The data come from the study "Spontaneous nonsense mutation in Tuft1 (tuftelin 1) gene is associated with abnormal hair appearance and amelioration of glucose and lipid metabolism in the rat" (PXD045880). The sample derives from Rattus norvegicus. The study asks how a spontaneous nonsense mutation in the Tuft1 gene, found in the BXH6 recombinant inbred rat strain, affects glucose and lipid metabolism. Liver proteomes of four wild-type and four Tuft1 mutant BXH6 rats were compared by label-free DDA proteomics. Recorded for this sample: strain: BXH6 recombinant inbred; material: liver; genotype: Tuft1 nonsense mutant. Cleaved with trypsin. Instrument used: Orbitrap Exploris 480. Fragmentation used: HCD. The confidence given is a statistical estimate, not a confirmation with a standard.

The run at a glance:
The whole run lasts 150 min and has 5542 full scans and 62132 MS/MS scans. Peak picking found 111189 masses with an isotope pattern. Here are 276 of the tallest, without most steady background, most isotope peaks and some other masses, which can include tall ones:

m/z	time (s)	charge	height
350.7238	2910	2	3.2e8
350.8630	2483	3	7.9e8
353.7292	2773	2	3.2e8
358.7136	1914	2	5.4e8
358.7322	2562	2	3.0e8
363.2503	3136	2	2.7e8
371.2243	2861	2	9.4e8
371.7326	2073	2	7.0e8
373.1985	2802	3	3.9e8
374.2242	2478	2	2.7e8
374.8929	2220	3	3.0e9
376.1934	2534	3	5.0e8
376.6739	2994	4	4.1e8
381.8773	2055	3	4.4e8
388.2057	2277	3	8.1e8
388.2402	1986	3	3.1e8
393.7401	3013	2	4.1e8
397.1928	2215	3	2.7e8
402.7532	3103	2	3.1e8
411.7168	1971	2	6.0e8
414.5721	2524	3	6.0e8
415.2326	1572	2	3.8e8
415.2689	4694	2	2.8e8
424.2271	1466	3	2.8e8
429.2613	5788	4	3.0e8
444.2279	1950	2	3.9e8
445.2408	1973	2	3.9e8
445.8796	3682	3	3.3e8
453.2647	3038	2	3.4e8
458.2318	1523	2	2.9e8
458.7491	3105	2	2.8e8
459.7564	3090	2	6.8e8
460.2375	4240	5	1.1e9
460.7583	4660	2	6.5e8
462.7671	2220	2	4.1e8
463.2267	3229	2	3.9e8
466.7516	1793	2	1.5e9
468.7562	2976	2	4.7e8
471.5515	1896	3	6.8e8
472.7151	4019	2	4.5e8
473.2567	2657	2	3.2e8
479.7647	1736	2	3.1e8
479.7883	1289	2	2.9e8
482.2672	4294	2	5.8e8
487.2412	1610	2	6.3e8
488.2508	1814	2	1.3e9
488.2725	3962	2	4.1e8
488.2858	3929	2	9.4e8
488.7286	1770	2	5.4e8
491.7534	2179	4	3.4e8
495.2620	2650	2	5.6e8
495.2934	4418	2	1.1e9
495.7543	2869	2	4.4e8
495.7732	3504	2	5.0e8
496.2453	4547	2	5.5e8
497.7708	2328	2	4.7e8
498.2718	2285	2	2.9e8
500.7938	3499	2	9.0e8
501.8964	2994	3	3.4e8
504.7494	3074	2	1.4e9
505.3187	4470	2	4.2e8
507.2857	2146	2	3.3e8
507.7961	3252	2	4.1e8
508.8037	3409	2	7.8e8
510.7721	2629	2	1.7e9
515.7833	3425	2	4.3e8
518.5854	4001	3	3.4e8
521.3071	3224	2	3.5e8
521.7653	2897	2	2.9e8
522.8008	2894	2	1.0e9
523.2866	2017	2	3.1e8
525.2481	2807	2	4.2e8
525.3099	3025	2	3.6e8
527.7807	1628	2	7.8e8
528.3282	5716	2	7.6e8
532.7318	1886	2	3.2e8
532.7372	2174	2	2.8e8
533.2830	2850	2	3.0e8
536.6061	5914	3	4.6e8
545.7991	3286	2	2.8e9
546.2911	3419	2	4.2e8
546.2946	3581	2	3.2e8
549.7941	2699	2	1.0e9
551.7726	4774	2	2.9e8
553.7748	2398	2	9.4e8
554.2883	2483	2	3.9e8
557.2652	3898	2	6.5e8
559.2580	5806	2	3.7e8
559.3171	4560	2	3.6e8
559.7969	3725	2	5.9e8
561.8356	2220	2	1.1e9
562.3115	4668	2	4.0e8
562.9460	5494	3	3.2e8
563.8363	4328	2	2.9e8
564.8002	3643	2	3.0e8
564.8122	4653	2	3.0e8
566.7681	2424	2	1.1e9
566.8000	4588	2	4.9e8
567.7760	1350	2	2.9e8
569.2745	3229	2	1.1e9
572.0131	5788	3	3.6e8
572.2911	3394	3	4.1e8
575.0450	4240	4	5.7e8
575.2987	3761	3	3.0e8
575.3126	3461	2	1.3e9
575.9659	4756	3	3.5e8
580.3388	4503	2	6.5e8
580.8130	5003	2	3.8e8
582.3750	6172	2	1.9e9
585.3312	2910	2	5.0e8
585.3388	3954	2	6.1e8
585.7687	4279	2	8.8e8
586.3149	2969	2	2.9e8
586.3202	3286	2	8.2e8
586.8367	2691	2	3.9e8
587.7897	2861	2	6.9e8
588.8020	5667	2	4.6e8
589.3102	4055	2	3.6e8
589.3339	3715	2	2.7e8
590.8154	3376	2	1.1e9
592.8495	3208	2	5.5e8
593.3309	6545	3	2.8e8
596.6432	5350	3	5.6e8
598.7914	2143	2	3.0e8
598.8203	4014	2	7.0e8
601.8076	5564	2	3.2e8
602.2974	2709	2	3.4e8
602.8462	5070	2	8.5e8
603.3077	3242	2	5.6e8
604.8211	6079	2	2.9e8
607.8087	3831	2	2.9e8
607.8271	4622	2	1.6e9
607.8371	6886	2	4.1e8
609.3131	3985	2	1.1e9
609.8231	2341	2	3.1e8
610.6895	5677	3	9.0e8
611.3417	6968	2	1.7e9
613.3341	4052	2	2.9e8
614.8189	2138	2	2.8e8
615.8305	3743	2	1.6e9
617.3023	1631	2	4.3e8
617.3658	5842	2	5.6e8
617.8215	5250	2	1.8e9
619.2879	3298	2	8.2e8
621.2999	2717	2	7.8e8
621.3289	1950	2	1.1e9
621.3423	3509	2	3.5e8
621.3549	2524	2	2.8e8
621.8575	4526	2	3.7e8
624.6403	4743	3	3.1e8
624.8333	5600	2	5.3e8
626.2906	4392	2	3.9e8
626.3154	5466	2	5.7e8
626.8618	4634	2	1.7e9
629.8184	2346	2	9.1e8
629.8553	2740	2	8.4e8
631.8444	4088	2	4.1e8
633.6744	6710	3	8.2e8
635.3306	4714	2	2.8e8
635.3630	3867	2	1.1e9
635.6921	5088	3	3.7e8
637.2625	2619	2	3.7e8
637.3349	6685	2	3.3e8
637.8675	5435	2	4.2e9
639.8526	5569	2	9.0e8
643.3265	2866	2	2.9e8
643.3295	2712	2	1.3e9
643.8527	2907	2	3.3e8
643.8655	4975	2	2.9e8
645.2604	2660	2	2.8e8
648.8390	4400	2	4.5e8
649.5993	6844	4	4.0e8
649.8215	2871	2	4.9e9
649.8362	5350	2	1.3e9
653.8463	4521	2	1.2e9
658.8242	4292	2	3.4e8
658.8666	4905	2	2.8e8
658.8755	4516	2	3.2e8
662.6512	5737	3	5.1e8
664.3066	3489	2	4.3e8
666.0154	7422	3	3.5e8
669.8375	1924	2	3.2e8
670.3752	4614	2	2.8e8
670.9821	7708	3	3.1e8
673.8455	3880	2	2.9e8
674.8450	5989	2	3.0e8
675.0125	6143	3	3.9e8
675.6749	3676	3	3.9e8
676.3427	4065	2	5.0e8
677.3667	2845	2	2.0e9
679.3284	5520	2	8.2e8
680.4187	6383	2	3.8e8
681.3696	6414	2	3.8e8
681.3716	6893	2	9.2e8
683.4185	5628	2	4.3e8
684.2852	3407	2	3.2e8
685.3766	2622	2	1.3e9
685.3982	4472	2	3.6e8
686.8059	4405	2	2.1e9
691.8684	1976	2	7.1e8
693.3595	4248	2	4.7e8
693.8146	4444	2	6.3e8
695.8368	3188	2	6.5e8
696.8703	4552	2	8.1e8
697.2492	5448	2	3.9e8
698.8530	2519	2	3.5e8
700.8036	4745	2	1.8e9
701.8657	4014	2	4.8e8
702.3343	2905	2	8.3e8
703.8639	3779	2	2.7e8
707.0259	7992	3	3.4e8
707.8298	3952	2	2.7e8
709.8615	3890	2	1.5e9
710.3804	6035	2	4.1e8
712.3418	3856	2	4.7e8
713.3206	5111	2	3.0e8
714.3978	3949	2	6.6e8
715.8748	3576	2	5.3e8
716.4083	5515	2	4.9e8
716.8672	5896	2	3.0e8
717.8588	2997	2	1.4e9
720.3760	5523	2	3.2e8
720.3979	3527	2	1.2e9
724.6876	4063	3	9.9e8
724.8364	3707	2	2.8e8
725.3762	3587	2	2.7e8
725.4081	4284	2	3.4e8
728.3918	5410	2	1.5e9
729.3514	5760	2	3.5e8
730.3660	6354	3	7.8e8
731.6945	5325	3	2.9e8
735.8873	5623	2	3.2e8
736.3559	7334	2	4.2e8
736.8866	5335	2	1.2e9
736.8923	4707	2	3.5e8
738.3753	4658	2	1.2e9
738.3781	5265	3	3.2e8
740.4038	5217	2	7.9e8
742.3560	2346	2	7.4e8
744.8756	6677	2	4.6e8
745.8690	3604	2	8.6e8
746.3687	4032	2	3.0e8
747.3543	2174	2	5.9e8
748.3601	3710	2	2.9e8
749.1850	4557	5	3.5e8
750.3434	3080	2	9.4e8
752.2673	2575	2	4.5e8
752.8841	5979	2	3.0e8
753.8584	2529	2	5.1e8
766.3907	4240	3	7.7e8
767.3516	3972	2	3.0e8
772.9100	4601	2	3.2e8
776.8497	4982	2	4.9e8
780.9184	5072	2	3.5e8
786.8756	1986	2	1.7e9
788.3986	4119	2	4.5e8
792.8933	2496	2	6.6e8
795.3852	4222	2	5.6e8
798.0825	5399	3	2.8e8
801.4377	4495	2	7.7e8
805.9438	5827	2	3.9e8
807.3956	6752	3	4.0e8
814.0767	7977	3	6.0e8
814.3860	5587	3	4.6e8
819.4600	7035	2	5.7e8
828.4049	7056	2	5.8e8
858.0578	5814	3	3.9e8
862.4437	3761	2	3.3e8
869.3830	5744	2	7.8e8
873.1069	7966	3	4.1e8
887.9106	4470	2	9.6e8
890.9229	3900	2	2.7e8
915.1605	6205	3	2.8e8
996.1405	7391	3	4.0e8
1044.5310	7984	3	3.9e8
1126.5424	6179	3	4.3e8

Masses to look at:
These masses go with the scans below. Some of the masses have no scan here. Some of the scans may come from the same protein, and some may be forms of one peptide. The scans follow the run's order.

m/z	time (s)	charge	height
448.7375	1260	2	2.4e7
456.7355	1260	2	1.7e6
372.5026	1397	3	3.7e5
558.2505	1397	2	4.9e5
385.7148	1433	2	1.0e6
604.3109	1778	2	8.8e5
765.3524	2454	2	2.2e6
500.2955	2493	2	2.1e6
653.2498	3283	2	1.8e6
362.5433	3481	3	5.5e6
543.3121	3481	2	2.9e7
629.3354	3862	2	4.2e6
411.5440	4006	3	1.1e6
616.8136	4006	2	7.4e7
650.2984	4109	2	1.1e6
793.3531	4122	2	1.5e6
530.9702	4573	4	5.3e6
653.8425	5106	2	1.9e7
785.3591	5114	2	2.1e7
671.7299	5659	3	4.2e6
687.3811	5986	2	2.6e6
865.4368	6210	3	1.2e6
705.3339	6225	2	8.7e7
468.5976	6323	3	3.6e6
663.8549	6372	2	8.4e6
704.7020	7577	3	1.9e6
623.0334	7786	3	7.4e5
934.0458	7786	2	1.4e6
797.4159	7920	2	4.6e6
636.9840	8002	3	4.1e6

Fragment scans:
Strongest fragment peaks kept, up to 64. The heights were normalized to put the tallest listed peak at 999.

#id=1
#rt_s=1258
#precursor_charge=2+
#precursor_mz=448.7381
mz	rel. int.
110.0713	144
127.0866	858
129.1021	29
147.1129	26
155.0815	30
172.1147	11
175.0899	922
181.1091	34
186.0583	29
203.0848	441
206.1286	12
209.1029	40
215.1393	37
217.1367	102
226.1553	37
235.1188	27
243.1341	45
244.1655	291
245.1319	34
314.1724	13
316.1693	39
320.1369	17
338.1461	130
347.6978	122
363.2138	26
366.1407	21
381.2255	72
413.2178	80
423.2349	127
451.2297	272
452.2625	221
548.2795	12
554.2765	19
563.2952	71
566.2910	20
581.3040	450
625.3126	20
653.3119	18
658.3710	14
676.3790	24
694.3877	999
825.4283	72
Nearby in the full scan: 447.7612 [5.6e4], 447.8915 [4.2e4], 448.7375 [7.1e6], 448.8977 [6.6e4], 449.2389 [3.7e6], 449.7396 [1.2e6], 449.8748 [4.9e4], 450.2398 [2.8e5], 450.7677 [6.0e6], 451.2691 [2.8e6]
Leading candidate: AMLEAHPK
Match probability: 99%
Other possibilities: none close
What each peak is: 110.0713: imm(H), 129.1021: y1-H2O, 147.1129: y1, 175.0899: a2, 181.1091: internal AH-CO, 203.0848: b2, 209.1029: internal AH, 215.1393: internal LE-CO, 217.1367: internal ML-CO, 226.1553: y2-H2O, 235.1188: internal HP, 243.1341: internal LE, 244.1655: y2, 245.1319: internal ML, 314.1724: internal LEA, 316.1693: b3, 320.1369: internal EAH-H2O, 338.1461: internal EAH, 347.6978: y6²⁺, 363.2138: y3-H2O, 381.2255: y3, 413.2178: y7²⁺, 451.2297: internal LEAH, 452.2625: y4, 563.2952: y5-H2O, 581.3040: y5, 625.3126: a6, 653.3119: b6, 676.3790: y6-H2O, 694.3877: y6, 825.4283: y7

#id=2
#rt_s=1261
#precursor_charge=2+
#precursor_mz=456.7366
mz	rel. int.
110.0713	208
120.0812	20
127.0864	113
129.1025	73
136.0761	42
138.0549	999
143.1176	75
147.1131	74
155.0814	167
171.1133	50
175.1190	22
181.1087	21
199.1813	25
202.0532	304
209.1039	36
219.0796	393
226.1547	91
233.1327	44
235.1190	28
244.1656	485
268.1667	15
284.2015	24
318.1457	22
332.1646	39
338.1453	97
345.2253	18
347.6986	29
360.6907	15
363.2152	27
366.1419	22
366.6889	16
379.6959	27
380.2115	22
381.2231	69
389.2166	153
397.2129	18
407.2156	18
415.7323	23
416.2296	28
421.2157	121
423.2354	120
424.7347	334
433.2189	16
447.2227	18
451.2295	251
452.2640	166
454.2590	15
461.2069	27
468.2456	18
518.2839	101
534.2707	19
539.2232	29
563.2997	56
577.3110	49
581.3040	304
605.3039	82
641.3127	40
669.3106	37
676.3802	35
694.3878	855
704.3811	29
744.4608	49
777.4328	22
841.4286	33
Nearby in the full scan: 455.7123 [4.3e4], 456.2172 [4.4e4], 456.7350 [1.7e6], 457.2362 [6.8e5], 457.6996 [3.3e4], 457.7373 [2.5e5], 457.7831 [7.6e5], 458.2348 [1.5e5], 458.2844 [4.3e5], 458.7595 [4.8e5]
Against scan 1, the neutral mass is about 16.00 Da heavier. The peaks in common include scan 1's y1, y2, y3, y4, y5, y6 and y6²⁺. Shifted by that mass, divided by the ion's charge: that scan's b2 to 219.0796, b3 to 332.1646, y7 to 841.4286, y7²⁺ to 421.2157.
Leading candidate: AM[+15.9949]LEAHPK
Match probability: 99%
Other possibilities: none close
What each peak is: 110.0713: imm(H), 129.1025: y1-H2O, 147.1131: y1, 155.0814: b2-CH4SO, 181.1087: internal AH-CO, 209.1039: internal AH, 219.0796: b2, 226.1547: y2-H2O, 235.1190: internal HP, 244.1656: y2, 268.1667: b3-CH4SO, 332.1646: b3, 338.1453: internal EAH, 347.6986: y6²⁺, 363.2152: y3-H2O, 381.2231: y3, 389.2166: y7-CH4SO²⁺, 421.2157: y7²⁺, 424.7347: precursor-CH4SO²⁺, 451.2295: internal LEAH, 452.2640: y4, 461.2069: b4, 468.2456: b5-CH4SO, 563.2997: y5-H2O, 581.3040: y5, 605.3039: b6-CH4SO, 676.3802: y6-H2O, 694.3878: y6, 841.4286: y7

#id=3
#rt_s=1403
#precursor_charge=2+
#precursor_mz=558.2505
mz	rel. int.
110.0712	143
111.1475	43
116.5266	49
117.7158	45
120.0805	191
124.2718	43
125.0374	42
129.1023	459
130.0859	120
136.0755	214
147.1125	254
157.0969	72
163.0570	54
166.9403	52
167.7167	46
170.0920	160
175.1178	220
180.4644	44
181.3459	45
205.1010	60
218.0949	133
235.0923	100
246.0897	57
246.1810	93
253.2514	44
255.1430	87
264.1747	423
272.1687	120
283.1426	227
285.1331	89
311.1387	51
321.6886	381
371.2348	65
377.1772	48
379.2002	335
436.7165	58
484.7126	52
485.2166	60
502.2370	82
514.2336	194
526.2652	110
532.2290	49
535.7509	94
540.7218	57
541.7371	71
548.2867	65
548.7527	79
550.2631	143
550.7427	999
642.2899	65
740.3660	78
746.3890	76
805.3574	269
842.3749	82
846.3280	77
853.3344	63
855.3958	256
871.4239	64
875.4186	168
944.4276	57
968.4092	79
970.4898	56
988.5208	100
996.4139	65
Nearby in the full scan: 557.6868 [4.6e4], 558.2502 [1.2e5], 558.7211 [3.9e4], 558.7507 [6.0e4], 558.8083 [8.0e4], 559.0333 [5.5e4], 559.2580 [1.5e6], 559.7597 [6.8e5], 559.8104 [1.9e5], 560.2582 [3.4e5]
Leading candidate: FYYQHSDR
Match probability: 99%
Other possibilities: none close
What each peak is: 110.0712: imm(H), 120.0805: imm(F), 136.0755: imm(Y), 175.1178: y1, 283.1426: a2, 311.1387: b2, 377.1772: y3, 484.7126: y7²⁺, 485.2166: y7²⁺ 13C, 514.2336: y4, 642.2899: y5, 805.3574: y6, 968.4092: y7

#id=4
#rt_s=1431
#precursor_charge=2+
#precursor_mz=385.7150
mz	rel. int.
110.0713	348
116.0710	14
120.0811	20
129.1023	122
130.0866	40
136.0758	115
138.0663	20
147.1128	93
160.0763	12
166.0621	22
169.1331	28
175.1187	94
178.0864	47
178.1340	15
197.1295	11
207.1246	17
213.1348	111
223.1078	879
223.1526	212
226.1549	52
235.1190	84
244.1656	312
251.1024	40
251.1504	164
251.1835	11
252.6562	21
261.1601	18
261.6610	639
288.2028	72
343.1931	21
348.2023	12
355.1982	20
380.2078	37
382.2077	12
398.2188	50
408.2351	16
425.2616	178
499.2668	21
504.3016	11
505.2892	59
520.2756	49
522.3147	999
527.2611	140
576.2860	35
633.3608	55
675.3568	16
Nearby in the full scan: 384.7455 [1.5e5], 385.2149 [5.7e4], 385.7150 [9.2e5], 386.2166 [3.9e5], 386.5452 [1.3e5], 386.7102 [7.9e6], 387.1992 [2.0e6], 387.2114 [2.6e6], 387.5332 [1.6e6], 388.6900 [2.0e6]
Leading candidate: not identified

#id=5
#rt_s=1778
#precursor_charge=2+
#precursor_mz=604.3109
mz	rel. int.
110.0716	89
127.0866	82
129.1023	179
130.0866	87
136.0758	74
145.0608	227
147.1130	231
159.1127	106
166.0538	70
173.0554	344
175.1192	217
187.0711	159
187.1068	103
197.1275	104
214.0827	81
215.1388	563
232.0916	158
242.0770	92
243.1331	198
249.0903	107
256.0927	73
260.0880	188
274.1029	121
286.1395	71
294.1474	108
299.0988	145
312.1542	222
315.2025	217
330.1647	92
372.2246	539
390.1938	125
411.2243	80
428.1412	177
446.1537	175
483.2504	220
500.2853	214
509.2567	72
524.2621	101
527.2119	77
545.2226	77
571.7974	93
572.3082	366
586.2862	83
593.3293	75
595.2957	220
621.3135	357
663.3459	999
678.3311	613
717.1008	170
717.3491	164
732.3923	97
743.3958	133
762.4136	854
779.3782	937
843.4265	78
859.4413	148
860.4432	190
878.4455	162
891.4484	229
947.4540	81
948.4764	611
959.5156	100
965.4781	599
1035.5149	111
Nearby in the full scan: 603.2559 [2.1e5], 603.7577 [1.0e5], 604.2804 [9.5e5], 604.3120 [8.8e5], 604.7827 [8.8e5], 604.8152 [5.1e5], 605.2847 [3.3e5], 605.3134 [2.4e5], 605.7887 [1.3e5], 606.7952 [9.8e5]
Leading candidate: EISVTGPPHDR
Match probability: 99%
Other possibilities: none close
What each peak is: 110.0716: imm(H), 175.1192: y1, 215.1388: a2, 243.1331: b2, 312.1542: b3-H2O, 330.1647: b3, 390.1938: y7²⁺, 411.2243: b4-H2O, 483.2504: y9²⁺, 524.2621: y4, 595.2957: precursor-H2O²⁺, 621.3135: y5, 678.3311: y6, 779.3782: y7, 860.4432: y8-H2O, 878.4455: y8, 965.4781: y9

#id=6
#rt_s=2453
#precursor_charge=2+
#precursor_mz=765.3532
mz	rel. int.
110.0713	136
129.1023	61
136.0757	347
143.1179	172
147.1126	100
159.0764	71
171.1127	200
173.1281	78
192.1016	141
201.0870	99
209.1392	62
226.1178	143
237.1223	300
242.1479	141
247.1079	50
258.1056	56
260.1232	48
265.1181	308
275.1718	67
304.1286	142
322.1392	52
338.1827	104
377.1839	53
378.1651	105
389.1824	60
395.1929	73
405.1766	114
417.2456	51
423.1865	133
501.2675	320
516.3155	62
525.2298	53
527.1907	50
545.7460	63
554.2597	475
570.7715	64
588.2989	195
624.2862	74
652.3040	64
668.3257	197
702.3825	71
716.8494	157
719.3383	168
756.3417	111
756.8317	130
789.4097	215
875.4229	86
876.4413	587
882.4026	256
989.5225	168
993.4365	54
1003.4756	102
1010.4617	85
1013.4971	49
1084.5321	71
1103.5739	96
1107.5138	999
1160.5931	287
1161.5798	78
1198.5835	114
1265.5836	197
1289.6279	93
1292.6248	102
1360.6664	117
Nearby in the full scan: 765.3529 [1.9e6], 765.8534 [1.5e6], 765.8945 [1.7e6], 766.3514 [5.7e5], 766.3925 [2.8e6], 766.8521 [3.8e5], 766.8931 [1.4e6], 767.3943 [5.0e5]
Leading candidate: YTGTPQYMSPEQK
Match probability: 99%
Other possibilities: none close
What each peak is: 129.1023: y1-H2O, 136.0757: imm(Y), 147.1126: y1, 159.0764: internal TG, 226.1178: internal PQ, 237.1223: a2, 247.1079: b2-H2O, 260.1232: internal TGT, 265.1181: b2, 275.1718: y2, 304.1286: b3-H2O, 322.1392: b3, 389.1824: internal PQY, 395.1929: a4, 405.1766: b4-H2O, 423.1865: b4, 501.2675: y4, 545.7460: y9-NH3²⁺, 554.2597: y9²⁺, 588.2989: y5, 624.2862: y11-H2O²⁺, 719.3383: y6, 756.3417: precursor-H2O²⁺, 756.8317: precursor-NH3²⁺, 882.4026: y7, 993.4365: y8-NH3, 1010.4617: y8, 1107.5138: y9, 1265.5836: y11

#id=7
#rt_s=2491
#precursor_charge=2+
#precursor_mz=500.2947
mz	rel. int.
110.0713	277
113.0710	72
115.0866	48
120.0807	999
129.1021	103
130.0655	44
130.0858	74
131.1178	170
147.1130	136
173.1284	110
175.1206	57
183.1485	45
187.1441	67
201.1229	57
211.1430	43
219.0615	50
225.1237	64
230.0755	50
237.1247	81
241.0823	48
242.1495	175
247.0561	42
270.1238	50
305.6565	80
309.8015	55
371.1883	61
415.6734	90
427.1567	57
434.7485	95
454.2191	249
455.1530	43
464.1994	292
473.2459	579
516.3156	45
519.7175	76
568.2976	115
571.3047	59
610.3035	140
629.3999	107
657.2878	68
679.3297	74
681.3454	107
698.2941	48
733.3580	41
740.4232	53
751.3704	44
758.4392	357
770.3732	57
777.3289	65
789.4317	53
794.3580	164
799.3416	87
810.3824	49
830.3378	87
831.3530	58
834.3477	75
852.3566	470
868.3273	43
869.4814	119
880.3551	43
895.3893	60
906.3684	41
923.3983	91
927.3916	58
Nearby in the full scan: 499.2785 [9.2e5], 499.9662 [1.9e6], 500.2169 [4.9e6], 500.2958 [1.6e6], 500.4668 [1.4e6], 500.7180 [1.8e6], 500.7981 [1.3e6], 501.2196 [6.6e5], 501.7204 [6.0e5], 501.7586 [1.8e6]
Leading candidate: LQELQQLK
Match probability: 99%
Other possibilities: none close
What each peak is: 129.1021: y1-H2O, 130.0858: y1-NH3, 147.1130: y1, 225.1237: b2-NH3, 242.1495: b2, 371.1883: b3, 434.7485: y7-H2O²⁺, 516.3156: y4, 629.3999: y5, 740.4232: y6-H2O, 758.4392: y6, 869.4814: y7-NH3

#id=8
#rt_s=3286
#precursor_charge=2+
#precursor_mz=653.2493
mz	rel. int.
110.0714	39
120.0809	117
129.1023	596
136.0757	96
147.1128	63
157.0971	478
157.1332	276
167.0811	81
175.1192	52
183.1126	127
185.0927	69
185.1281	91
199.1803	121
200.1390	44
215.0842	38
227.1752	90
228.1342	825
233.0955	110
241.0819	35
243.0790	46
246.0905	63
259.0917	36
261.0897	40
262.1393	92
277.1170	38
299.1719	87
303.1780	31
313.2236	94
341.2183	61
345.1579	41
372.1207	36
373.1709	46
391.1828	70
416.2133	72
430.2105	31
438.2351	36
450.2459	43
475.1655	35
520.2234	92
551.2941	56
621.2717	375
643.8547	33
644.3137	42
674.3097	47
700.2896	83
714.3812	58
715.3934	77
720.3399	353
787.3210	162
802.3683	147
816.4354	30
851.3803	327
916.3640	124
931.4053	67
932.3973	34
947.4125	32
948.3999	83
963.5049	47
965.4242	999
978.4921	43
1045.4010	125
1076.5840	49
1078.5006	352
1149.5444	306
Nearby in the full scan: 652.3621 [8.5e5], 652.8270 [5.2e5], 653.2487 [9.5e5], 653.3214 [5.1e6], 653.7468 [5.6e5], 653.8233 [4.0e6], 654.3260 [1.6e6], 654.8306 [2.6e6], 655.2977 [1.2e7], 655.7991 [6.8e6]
Leading candidate: EMEESC[+45.9877]TFQR
Match probability: 90%
Other possibilities: none close
What each peak is: 120.0809: imm(F), 175.1192: y1, 233.0955: a2, 243.0790: b2-H2O, 261.0897: b2, 303.1780: y2, 372.1207: b3-H2O, 450.2459: y3, 551.2941: y4, 700.2896: y5, 787.3210: y6, 916.3640: y7, 1045.4010: y8
Probable co-eluting peptide: GVAINMVTEEDK (2+, m/z 653.32): 147.1128: y1, 157.0971: b2, 228.1342: b3, 262.1393: y2, 341.2183: b4, 391.1828: y3, 520.2234: y4, 621.2717: y5, 720.3399: y6, 851.3803: y7, 965.4242: y8, 1078.5006: y9, 1149.5444: y10

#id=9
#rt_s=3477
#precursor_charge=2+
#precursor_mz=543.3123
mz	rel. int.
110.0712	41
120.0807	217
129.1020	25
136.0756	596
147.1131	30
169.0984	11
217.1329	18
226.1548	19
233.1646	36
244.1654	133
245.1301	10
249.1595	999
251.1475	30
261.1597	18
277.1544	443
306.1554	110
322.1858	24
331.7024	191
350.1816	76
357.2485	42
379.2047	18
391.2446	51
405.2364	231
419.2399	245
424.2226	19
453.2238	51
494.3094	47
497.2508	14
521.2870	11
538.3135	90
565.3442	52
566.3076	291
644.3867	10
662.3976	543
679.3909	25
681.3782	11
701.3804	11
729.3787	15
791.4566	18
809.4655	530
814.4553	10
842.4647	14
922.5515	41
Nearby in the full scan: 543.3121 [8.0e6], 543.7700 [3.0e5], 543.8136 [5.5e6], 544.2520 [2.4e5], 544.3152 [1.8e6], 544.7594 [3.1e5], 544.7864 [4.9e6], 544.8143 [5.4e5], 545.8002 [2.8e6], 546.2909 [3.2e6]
Leading candidate: YIFPAHLPK
Match probability: 90%
Other possibilities: none close
What each peak is: 110.0712: imm(H), 120.0807: imm(F), 129.1020: y1-H2O, 136.0756: imm(Y), 147.1131: y1, 169.0984: internal PA, 217.1329: internal FP-CO, 226.1548: y2-H2O, 233.1646: internal IF-CO, 244.1654: y2, 245.1301: internal FP, 249.1595: a2, 251.1475: internal HL, 261.1597: internal IF, 277.1544: b2, 306.1554: internal PAH, 322.1858: internal AHL, 331.7024: y6²⁺, 357.2485: y3, 405.2364: y7²⁺, 419.2399: internal PAHL, 424.2226: b3, 453.2238: internal FPAH, 494.3094: y4, 565.3442: y5, 662.3976: y6, 809.4655: y7, 922.5515: y8

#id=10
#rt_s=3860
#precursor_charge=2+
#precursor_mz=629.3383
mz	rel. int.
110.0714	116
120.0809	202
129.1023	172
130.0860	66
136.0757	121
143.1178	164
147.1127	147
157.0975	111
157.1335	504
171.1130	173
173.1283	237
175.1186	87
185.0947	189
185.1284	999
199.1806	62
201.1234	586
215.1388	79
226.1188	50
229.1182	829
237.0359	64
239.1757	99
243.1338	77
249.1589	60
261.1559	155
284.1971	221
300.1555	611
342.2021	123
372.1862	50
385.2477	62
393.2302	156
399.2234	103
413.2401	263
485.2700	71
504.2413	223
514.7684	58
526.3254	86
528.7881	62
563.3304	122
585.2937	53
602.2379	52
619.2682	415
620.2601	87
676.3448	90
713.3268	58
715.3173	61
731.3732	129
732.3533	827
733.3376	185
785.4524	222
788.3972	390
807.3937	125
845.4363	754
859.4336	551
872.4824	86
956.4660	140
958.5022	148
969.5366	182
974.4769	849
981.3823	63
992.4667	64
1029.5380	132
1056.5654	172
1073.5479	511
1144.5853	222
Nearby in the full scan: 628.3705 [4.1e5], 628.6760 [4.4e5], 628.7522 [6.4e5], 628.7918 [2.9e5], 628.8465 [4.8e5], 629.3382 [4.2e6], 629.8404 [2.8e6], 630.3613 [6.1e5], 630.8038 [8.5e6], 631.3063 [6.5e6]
Leading candidate: LAVEILDNENK
Match probability: 99%
Other possibilities: none close
What each peak is: 129.1023: y1-H2O, 130.0860: y1-NH3, 143.1178: internal AV-CO, 147.1127: y1, 157.1335: a2, 171.1130: internal AV, 185.1284: b2, 201.1234: internal VE-CO, 215.1388: internal EI-CO, 229.1182: internal VE, 243.1338: internal EI, 261.1559: y2, 284.1971: b3, 300.1555: internal AVE, 342.2021: internal VEI, 372.1862: y3-H2O, 385.2477: a4, 413.2401: b4, 504.2413: y4, 526.3254: b5, 602.2379: y5-NH3, 619.2682: y5, 732.3533: y6, 845.4363: y7, 956.4660: y8-H2O, 974.4769: y8, 1073.5479: y9, 1144.5853: y10

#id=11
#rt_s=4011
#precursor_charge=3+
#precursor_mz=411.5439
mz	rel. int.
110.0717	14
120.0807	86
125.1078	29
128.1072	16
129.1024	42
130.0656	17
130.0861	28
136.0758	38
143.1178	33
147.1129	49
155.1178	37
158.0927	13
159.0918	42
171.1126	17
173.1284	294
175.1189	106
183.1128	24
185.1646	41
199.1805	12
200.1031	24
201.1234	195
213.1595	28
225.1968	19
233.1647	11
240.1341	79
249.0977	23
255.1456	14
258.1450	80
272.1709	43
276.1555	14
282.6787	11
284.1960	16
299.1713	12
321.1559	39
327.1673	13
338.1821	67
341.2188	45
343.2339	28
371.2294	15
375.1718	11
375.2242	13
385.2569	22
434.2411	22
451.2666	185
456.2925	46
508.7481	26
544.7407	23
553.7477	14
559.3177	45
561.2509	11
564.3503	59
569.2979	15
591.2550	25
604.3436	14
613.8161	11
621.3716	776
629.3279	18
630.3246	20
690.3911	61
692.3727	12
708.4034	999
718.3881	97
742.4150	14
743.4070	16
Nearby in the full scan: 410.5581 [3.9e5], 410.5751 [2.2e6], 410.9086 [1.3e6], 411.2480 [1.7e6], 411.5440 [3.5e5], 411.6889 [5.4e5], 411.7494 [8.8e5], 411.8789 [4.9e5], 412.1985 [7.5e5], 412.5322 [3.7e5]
Leading candidate: [-17.0265]-QHVQDWAIPR
Match probability: 90%
Other possibilities: none close
What each peak is: 110.0717: imm(H), 158.0927: y1-NH3, 159.0918: imm(W), 175.1189: y1, 249.0977: b2, 255.1456: y2-NH3, 272.1709: y2, 385.2569: y3, 456.2925: y4, 591.2550: b5

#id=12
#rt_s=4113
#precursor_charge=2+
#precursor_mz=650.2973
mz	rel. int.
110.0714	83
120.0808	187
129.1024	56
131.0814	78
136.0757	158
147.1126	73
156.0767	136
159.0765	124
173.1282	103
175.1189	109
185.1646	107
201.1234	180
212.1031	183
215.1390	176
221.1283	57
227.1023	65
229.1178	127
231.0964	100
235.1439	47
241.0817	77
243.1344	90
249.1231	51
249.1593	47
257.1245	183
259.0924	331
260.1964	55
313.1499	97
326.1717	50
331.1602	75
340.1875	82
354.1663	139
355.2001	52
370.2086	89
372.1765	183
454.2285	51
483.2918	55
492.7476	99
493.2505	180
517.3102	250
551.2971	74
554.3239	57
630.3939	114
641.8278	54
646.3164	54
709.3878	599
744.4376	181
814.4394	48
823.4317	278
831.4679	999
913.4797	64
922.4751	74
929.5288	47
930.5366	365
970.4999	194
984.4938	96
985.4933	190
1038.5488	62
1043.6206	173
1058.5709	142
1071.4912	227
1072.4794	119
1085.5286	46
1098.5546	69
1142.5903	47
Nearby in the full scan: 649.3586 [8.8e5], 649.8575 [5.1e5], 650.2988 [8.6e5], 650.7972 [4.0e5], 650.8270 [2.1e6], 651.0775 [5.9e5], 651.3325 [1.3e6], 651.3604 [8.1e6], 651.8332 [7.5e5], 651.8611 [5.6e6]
Leading candidate: VEC[+45.9877]SGNLFTQR
Match probability: 90%
Other possibilities: none close
What each peak is: 120.0808: imm(F), 175.1189: y1, 201.1234: a2, 229.1178: b2, 551.2971: y4, 922.4751: y8, 1071.4912: y9

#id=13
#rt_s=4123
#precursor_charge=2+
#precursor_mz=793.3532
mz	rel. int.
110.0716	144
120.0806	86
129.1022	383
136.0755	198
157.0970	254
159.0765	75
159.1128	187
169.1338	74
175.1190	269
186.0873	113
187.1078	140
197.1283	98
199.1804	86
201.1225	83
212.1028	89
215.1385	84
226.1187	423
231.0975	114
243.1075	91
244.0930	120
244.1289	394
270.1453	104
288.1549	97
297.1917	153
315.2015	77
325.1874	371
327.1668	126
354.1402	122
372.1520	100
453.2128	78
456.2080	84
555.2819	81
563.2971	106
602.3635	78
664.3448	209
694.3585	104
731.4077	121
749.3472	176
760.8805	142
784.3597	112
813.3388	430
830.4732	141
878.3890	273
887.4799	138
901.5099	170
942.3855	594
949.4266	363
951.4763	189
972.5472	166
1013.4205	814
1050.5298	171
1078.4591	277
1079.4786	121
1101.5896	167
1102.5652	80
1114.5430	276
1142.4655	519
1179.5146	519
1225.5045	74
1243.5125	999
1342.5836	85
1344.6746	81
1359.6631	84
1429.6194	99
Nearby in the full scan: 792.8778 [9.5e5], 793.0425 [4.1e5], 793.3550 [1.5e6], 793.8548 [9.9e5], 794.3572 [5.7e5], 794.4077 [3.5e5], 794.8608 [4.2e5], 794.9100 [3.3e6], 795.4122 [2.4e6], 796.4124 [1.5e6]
Leading candidate: GVSVTEAEC[+45.9877]TAM[+15.9949]GLR
Match probability: 99%
Other possibilities: none close
What each peak is: 129.1022: a2, 157.0970: b2, 159.1128: internal VS-CO, 175.1190: y1, 187.1078: internal VS, 201.1225: internal VT, 226.1187: b3-H2O, 231.0975: internal TE, 244.1289: b3, 270.1453: internal SVT-H2O, 288.1549: internal SVT, 325.1874: b4-H2O, 555.2819: b6-H2O, 563.2971: y5, 664.3448: y6, 749.3472: y7-CH4SO, 813.3388: y7, 878.3890: y8-CH4SO, 942.3855: y8, 949.4266: y9-CH4SO, 1013.4205: y9, 1078.4591: y10-CH4SO, 1142.4655: y10, 1179.5146: y11-CH4SO, 1225.5045: y11-H2O, 1243.5125: y11, 1342.5836: y12, 1429.6194: y13

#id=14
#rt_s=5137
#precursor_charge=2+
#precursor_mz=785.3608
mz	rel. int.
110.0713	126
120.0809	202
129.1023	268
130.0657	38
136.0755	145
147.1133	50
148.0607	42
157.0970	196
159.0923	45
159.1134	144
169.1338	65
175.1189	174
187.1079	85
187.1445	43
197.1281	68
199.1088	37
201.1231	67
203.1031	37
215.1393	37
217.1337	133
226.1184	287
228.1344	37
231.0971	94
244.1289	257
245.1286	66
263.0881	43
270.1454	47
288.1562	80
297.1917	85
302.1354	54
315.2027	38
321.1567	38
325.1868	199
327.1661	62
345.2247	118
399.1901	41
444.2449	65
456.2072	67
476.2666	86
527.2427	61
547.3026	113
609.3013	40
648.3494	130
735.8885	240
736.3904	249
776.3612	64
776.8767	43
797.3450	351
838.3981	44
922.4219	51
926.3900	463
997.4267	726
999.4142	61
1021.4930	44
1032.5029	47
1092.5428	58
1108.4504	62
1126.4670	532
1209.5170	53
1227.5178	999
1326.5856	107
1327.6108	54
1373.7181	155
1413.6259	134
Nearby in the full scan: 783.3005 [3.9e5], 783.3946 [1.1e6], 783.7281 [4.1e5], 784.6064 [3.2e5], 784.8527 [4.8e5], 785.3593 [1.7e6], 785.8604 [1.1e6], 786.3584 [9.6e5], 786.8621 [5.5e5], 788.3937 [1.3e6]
Relative to scan 13, the neutral mass is about 15.98 Da lighter. Shared peaks include scan 13's b2, b3 and y1. Moved by the same mass: scan 13's y5 to 547.3026, y6 to 648.3494, y7 to 797.3450, y8 to 926.3900, y9 to 997.4267.
Leading candidate: GVSVTEAEC[+45.9877]TAMGLR
Match probability: 99%
Other possibilities: none close
What each peak is: 129.1023: a2, 157.0970: b2, 159.1134: internal VS-CO, 175.1189: y1, 187.1079: internal VS, 201.1231: internal VT, 203.1031: internal TE-CO, 226.1184: b3-H2O, 231.0971: internal TE, 244.1289: b3, 270.1454: internal SVT-H2O, 288.1562: internal SVT, 302.1354: internal TEA, 325.1868: b4-H2O, 345.2247: y3, 444.2449: b5, 476.2666: y4, 547.3026: y5, 648.3494: y6, 797.3450: y7, 926.3900: y8, 997.4267: y9, 1108.4504: y10-H2O, 1126.4670: y10, 1209.5170: y11-H2O, 1227.5178: y11, 1326.5856: y12, 1413.6259: y13

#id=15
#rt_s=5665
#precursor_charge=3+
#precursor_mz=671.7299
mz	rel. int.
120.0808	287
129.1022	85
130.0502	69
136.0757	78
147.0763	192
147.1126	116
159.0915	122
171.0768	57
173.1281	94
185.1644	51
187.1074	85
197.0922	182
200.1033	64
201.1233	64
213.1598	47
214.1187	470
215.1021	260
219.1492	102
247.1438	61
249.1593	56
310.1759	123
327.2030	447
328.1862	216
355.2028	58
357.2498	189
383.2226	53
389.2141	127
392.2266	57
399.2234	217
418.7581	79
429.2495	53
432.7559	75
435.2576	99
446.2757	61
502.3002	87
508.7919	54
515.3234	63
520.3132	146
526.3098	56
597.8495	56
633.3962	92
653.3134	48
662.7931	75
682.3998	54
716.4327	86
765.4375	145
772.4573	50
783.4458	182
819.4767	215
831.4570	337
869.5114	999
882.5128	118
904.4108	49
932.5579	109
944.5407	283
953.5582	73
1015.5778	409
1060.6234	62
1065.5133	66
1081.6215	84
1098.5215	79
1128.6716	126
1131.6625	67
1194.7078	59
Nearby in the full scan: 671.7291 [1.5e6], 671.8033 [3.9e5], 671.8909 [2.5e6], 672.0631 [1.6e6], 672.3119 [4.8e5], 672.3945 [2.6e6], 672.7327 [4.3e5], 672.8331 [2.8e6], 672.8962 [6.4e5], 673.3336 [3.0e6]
Leading candidate: RLQQVGTVAQLWIYPIK
Match probability: 99%
Other possibilities: none close
What each peak is: 129.1022: y1-H2O, 136.0757: imm(Y), 147.1126: y1, 159.0915: imm(W), 357.2498: y3, 383.2226: b7-H2O²⁺, 392.2266: b7²⁺, 432.7559: b8-H2O²⁺, 502.3002: y4-H2O, 520.3132: y4, 526.3098: b4, 597.8495: b11²⁺, 633.3962: y5, 682.3998: b6, 765.4375: b7-H2O, 783.4458: b7, 819.4767: y6, 882.5128: b8, 932.5579: y7, 953.5582: b9, 1060.6234: y8, 1081.6215: b10, 1131.6625: y9, 1194.7078: b11

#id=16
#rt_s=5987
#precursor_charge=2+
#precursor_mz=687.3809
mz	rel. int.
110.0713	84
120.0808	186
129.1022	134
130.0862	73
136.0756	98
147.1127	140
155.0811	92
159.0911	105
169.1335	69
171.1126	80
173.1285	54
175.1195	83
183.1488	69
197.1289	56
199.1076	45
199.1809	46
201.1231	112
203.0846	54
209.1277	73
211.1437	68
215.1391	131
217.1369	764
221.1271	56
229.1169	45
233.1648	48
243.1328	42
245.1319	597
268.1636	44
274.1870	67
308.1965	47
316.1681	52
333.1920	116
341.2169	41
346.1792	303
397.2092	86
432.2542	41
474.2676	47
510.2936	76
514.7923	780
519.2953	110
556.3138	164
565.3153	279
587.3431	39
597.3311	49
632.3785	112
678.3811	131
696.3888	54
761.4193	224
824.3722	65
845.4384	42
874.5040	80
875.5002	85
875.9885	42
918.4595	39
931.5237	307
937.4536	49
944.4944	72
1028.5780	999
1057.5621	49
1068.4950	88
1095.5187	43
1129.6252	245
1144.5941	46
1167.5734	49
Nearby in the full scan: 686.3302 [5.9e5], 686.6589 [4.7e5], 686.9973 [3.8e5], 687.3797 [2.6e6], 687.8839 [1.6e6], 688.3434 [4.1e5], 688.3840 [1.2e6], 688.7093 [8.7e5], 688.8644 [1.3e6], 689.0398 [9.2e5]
Leading candidate: MLTPGIELSVWK
Match probability: 99%
Other possibilities: none close
What each peak is: 129.1022: y1-H2O, 130.0862: y1-NH3, 147.1127: y1, 155.0811: internal PG, 159.0911: imm(W), 171.1126: internal GI, 173.1285: internal LS-CO, 197.1289: internal LT-H2O, 199.1076: internal TP, 201.1231: internal LS, 215.1391: internal LT, 217.1369: a2, 243.1328: internal IE, 245.1319: b2, 268.1636: internal PGI, 316.1681: y2-NH3, 333.1920: y2, 346.1792: b3, 397.2092: internal PGIE, 510.2936: internal PGIEL, 514.7923: y9²⁺, 519.2953: y4, 556.3138: y10-H2O²⁺, 565.3153: y10²⁺, 632.3785: y5, 761.4193: y6, 874.5040: y7, 875.5002: y7 13C, 931.5237: y8, 1028.5780: y9, 1129.6252: y10

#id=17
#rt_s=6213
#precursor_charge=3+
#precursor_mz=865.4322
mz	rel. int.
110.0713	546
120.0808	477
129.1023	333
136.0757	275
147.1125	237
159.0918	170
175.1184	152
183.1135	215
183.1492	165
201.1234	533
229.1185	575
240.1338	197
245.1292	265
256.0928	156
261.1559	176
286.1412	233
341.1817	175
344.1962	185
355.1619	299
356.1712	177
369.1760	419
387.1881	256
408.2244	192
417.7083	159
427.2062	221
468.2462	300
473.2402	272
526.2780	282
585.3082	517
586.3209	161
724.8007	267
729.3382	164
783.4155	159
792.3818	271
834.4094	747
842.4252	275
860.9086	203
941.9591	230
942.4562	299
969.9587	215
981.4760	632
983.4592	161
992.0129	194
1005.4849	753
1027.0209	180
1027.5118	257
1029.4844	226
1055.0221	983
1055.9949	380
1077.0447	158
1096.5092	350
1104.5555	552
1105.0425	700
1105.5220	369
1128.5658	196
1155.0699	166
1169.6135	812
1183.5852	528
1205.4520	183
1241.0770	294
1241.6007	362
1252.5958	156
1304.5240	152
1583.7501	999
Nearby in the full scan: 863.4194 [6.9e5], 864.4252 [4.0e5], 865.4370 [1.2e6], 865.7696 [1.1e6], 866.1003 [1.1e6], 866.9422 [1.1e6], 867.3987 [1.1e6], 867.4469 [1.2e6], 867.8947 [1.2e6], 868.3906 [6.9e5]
Leading candidate: LDGTVVAAFHPSFGVDFPNSQFNK
Match probability: 99%
Other possibilities: none close
What each peak is: 110.0713: imm(H), 120.0808: imm(F), 129.1023: y1-H2O, 147.1125: y1, 201.1234: a2, 229.1185: b2, 245.1292: internal FP, 261.1559: y2, 286.1412: b3, 356.1712: internal AFH, 387.1881: b4, 408.2244: y3, 417.7083: y7²⁺, 427.2062: internal AAFH, 468.2462: b5-H2O, 792.3818: y14²⁺, 834.4094: y7, 860.9086: y15²⁺, 969.9587: y17²⁺, 981.4760: y8, 1005.4849: y18²⁺, 1055.0221: y19²⁺, 1096.5092: y9, 1104.5555: y20²⁺, 1155.0699: y21²⁺, 1183.5852: y22²⁺, 1252.5958: y11, 1583.7501: y14

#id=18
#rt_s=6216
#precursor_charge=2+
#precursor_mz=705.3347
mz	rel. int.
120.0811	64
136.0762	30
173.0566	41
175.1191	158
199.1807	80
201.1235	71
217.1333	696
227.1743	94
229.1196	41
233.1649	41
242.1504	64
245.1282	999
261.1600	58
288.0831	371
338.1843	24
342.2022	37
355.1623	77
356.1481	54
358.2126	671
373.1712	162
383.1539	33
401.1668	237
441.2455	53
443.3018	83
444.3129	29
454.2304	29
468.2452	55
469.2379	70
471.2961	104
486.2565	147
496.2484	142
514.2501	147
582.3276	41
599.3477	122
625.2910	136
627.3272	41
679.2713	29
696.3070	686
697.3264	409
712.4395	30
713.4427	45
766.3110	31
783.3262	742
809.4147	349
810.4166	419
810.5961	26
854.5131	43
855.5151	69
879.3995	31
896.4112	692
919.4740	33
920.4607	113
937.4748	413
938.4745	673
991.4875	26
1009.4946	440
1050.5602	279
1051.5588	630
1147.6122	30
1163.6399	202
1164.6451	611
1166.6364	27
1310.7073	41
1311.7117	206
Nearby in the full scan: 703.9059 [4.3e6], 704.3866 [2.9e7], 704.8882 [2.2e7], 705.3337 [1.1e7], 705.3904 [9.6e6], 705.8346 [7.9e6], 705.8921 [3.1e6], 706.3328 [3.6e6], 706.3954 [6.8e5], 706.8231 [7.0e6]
Leading candidate: GDDILLSPC[+45.9877]FQR
Match probability: 99%
Other possibilities: none close
What each peak is: 120.0811: imm(F), 173.0566: b2, 175.1191: y1, 288.0831: b3, 342.2022: internal DIL, 373.1712: a4, 383.1539: b4-H2O, 401.1668: b4, 486.2565: a5, 514.2501: b5, 679.2713: y5-NH3, 783.3262: y6, 896.4112: y7, 991.4875: y8-H2O, 1009.4946: y8

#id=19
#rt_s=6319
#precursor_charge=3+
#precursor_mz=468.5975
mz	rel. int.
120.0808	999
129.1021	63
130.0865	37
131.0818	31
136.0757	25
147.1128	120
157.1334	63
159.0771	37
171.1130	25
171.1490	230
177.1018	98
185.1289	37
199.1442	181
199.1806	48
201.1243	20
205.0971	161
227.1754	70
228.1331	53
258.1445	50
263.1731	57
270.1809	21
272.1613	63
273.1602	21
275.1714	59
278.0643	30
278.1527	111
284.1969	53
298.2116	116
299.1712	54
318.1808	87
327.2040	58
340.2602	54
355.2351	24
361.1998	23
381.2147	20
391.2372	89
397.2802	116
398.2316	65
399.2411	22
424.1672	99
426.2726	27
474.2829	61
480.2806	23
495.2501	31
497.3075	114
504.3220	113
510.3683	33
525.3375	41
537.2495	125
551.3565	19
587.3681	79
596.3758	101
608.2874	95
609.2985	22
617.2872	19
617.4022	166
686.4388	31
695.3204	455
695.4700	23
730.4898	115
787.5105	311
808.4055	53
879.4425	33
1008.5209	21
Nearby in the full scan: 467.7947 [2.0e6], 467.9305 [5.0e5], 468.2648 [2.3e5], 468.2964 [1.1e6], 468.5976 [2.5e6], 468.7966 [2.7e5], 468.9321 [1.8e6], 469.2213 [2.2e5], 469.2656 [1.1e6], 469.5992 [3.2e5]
Leading candidate: VVVVQAISALC[+45.9877]QK
Match probability: 99%
Other possibilities: none close
What each peak is: 129.1021: y1-H2O, 130.0865: y1-NH3, 147.1128: y1, 171.1490: a2, 199.1442: b2, 258.1445: y2-NH3, 272.1613: internal AIS, 275.1714: y2, 298.2116: b3, 299.1712: internal VQA, 327.2040: internal VVQ, 397.2802: b4, 424.1672: y3, 426.2726: internal VVVQ, 495.2501: y9-H2O²⁺, 525.3375: b5, 537.2495: y4, 596.3758: b6, 608.2874: y5, 695.3204: y6, 808.4055: y7, 879.4425: y8

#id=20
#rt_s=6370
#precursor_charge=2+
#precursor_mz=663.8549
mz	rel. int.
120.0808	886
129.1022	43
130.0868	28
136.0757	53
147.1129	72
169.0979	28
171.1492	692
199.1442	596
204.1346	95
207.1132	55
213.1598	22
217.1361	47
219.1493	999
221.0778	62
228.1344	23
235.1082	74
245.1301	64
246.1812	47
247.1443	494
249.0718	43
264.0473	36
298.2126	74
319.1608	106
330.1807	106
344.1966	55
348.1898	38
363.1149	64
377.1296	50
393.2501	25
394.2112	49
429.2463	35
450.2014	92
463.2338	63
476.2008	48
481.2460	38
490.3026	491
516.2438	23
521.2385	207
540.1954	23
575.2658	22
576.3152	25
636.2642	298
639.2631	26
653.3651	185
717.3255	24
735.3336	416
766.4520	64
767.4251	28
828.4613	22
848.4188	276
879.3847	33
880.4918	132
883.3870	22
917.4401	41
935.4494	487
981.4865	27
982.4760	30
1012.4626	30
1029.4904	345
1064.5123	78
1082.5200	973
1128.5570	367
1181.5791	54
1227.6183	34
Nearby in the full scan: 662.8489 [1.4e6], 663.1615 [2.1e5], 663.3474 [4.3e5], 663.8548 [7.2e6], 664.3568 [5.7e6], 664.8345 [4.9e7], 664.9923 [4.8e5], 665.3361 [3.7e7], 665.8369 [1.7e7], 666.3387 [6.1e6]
Leading candidate: VVVC[+45.9877]NLYPFVK
Match probability: 99%
Other possibilities: none close
What each peak is: 120.0808: imm(F), 129.1022: y1-H2O, 130.0868: y1-NH3, 136.0757: imm(Y), 147.1129: y1, 171.1492: a2, 199.1442: b2, 219.1493: internal FV-CO, 221.0778: internal VC[+45.9877]-CO, 228.1344: internal NL, 245.1301: internal PF, 246.1812: y2, 247.1443: internal FV, 249.0718: internal VC[+45.9877], 264.0473: internal C[+45.9877]N, 298.2126: b3, 344.1966: internal PFV, 363.1149: internal VC[+45.9877]N, 377.1296: internal C[+45.9877]NL, 393.2501: y3, 476.2008: internal VC[+45.9877]NL, 490.3026: y4, 540.1954: internal C[+45.9877]NLY, 653.3651: y5, 766.4520: y6, 880.4918: y7, 1012.4626: y8-NH3, 1029.4904: y8, 1128.5570: y9, 1227.6183: y10

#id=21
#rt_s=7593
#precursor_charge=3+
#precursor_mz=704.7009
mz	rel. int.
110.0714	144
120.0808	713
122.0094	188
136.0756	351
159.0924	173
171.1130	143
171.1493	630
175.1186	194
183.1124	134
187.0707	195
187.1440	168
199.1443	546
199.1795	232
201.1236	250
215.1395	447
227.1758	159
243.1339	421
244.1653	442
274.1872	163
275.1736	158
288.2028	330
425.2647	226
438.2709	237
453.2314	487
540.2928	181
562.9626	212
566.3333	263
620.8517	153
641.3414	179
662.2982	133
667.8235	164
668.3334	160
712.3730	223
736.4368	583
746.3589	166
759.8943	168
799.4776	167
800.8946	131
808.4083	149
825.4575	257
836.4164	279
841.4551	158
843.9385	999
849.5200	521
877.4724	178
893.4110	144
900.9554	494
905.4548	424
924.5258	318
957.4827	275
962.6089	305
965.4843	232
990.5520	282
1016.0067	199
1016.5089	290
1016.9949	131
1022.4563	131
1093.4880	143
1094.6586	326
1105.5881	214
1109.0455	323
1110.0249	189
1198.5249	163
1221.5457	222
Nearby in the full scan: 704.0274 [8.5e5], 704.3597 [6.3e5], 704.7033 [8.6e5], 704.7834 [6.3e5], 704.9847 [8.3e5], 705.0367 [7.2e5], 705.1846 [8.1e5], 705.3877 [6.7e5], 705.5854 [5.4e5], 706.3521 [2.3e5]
Leading candidate: VVIEAC[+45.9877]DELGIVLAHTDLR
Match probability: 99%
Other possibilities: none close
What each peak is: 110.0714: imm(H), 171.1493: a2, 175.1186: y1, 199.1443: b2, 288.2028: y2, 641.3414: y5, 712.3730: y6, 800.8946: y14²⁺, 825.4575: y7, 836.4164: y15²⁺, 924.5258: y8, 957.4827: y17²⁺
Probable co-eluting peptide: YGITWGVLGAAEFC[+45.9877]LHTAR (3+, m/z 704.35): 893.4110: y7, 1022.4563: y8, 1093.4880: y9, 1221.5457: y11

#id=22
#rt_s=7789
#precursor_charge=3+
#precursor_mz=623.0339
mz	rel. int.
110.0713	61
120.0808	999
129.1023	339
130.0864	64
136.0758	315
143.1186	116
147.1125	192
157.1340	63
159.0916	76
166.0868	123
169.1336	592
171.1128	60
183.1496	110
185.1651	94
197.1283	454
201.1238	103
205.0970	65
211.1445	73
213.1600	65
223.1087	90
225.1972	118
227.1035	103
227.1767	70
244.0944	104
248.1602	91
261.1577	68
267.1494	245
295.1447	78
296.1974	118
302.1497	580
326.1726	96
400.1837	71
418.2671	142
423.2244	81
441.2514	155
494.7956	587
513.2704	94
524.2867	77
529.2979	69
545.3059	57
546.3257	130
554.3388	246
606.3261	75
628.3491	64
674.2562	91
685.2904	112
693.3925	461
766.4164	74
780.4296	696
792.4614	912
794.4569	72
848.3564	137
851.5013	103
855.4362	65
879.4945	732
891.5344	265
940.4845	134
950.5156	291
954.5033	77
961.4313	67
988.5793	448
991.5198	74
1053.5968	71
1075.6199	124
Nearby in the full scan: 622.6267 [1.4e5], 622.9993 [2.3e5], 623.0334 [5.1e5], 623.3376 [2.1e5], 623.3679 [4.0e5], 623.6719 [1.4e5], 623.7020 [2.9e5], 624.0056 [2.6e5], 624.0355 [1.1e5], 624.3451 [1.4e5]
Leading candidate: IPFPVPEVPVVFQGLTK
Match probability: 99%
Other possibilities: none close
What each peak is: 120.0808: imm(F), 129.1023: y1-H2O, 130.0864: y1-NH3, 143.1186: internal GL-CO, 147.1125: y1, 169.1336: internal PV-CO, 171.1128: internal GL, 183.1496: a2, 197.1283: internal PV, 201.1238: y4-NH3²⁺, 211.1445: b2, 227.1035: internal PE, 248.1602: y2, 296.1974: internal VPV, 326.1726: internal VPE, 418.2671: y4, 423.2244: internal PVPE, 441.2514: internal PFPV, 494.7956: y9²⁺, 529.2979: y5-NH3, 546.3257: y5, 554.3388: b5, 628.3491: internal PVVFQG, 693.3925: y6, 780.4296: b7, 792.4614: y7, 851.5013: a8, 879.4945: b8, 891.5344: y8, 988.5793: y9, 1075.6199: b10

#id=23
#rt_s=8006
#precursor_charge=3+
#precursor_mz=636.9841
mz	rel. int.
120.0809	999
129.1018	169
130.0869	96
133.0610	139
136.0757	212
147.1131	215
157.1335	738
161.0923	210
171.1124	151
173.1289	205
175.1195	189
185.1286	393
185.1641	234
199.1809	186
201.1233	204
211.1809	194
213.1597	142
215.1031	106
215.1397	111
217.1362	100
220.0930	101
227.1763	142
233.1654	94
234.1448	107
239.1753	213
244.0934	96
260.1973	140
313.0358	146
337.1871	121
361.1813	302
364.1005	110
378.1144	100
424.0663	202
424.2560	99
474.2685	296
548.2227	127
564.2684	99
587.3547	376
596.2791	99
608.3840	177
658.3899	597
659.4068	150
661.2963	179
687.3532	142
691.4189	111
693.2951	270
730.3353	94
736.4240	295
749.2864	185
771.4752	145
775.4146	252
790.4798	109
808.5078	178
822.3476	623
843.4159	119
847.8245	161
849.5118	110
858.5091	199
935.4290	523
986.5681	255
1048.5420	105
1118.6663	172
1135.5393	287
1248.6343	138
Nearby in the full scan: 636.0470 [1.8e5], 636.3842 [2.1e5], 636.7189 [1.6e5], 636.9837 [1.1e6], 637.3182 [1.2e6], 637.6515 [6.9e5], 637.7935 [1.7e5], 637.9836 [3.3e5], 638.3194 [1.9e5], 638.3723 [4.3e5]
Leading candidate: AIVDC[+45.9877]IISIIEENSESK
Match probability: 99%
Other possibilities: none close
What each peak is: 129.1018: y1-H2O, 130.0869: y1-NH3, 147.1131: y1, 157.1335: a2, 185.1286: b2, 234.1448: y2, 364.1005: internal VDC[+45.9877], 378.1144: internal DC[+45.9877]I, 548.2227: b5, 564.2684: y5, 661.2963: b6, 693.2951: y6, 822.3476: y7, 843.4159: b8-H2O, 935.4290: y8, 1135.5393: y10, 1248.6343: y11

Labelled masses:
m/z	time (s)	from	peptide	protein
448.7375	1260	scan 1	AMLEAHPK	Gulo
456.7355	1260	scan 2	AM[+15.9949]LEAHPK	Gulo
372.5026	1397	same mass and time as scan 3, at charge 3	FYYQHSDR	Enpp4
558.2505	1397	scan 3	FYYQHSDR	Enpp4
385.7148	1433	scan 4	not assigned	-
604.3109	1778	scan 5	EISVTGPPHDR	Eif2ak2
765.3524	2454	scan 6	YTGTPQYMSPEQK	Eif2ak2
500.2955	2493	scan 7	LQELQQLK	Ifi35
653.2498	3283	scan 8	EMEESC[+45.9877]TFQR	Parp9
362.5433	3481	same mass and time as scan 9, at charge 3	YIFPAHLPK	-
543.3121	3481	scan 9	YIFPAHLPK	-
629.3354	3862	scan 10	LAVEILDNENK	Eif2ak2
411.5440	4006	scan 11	[-17.0265]-QHVQDWAIPR	Gulo
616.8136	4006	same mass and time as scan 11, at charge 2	[-17.0265]-QHVQDWAIPR	Gulo
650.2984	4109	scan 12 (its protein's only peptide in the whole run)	VEC[+45.9877]SGNLFTQR	Masp1 (rests on one peptide)
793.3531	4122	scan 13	GVSVTEAEC[+45.9877]TAM[+15.9949]GLR	Mtarc1
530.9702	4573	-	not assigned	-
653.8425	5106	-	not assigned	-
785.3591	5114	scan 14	GVSVTEAEC[+45.9877]TAMGLR	Mtarc1
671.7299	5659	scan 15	RLQQVGTVAQLWIYPIK	Mtarc1
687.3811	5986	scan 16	MLTPGIELSVWK	Parp9
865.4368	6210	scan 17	LDGTVVAAFHPSFGVDFPNSQFNK	Nectin2
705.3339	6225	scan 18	GDDILLSPC[+45.9877]FQR	Gulo
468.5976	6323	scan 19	VVVVQAISALC[+45.9877]QK	Copg1
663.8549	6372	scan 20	VVVC[+45.9877]NLYPFVK	Atic
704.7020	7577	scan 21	VVIEAC[+45.9877]DELGIVLAHTDLR	Atic
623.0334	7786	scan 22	IPFPVPEVPVVFQGLTK	Ifi35
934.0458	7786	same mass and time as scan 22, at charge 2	IPFPVPEVPVVFQGLTK	Ifi35
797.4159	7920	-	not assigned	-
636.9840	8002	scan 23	AIVDC[+45.9877]IISIIEENSESK	Copg1

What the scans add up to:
- Scans 1, 2, 11 and 18: 3 peptides of L-gulonolactone oxidase (Gulo, P10867). These scans cover residues 304-313, 325-332 and 346-357 of its 440 residues.
- Scans 5, 6 and 10: 3 peptides of Interferon-induced, double-stranded RNA-activated protein kinase (Eif2ak2, Q63184). These scans cover residues 28-38, 69-79 and 408-420 of its 513 residues.
- Scans 7 and 22: 2 peptides of Interferon-induced protein 35 (Ifi35, F7FJL7). These scans cover residues 23-30 and 41-57 of its 286 residues.
- Scans 8 and 16: 2 peptides of Poly (ADP-ribose) polymerase family, member 9 (Parp9, A0A8I6AD67). These scans cover residues 179-190 and 707-716 of its 930 residues.
- Scans 13, 14 and 15: 2 peptides of RCG20363, isoform CRA_a (Mtarc1, A6JGP5). These scans cover residues 54-70 and 74-88 of its 339 residues.
- Scans 19 and 23: 2 peptides of Coatomer subunit gamma-1 (Copg1, Q4AEF8). These scans cover residues 377-389 and 416-432 of its 874 residues.
- Scans 20 and 21: 2 peptides of Bifunctional purine biosynthesis protein ATIC (Atic, O35567). These scans cover residues 98-108 and 570-588 of its 592 residues.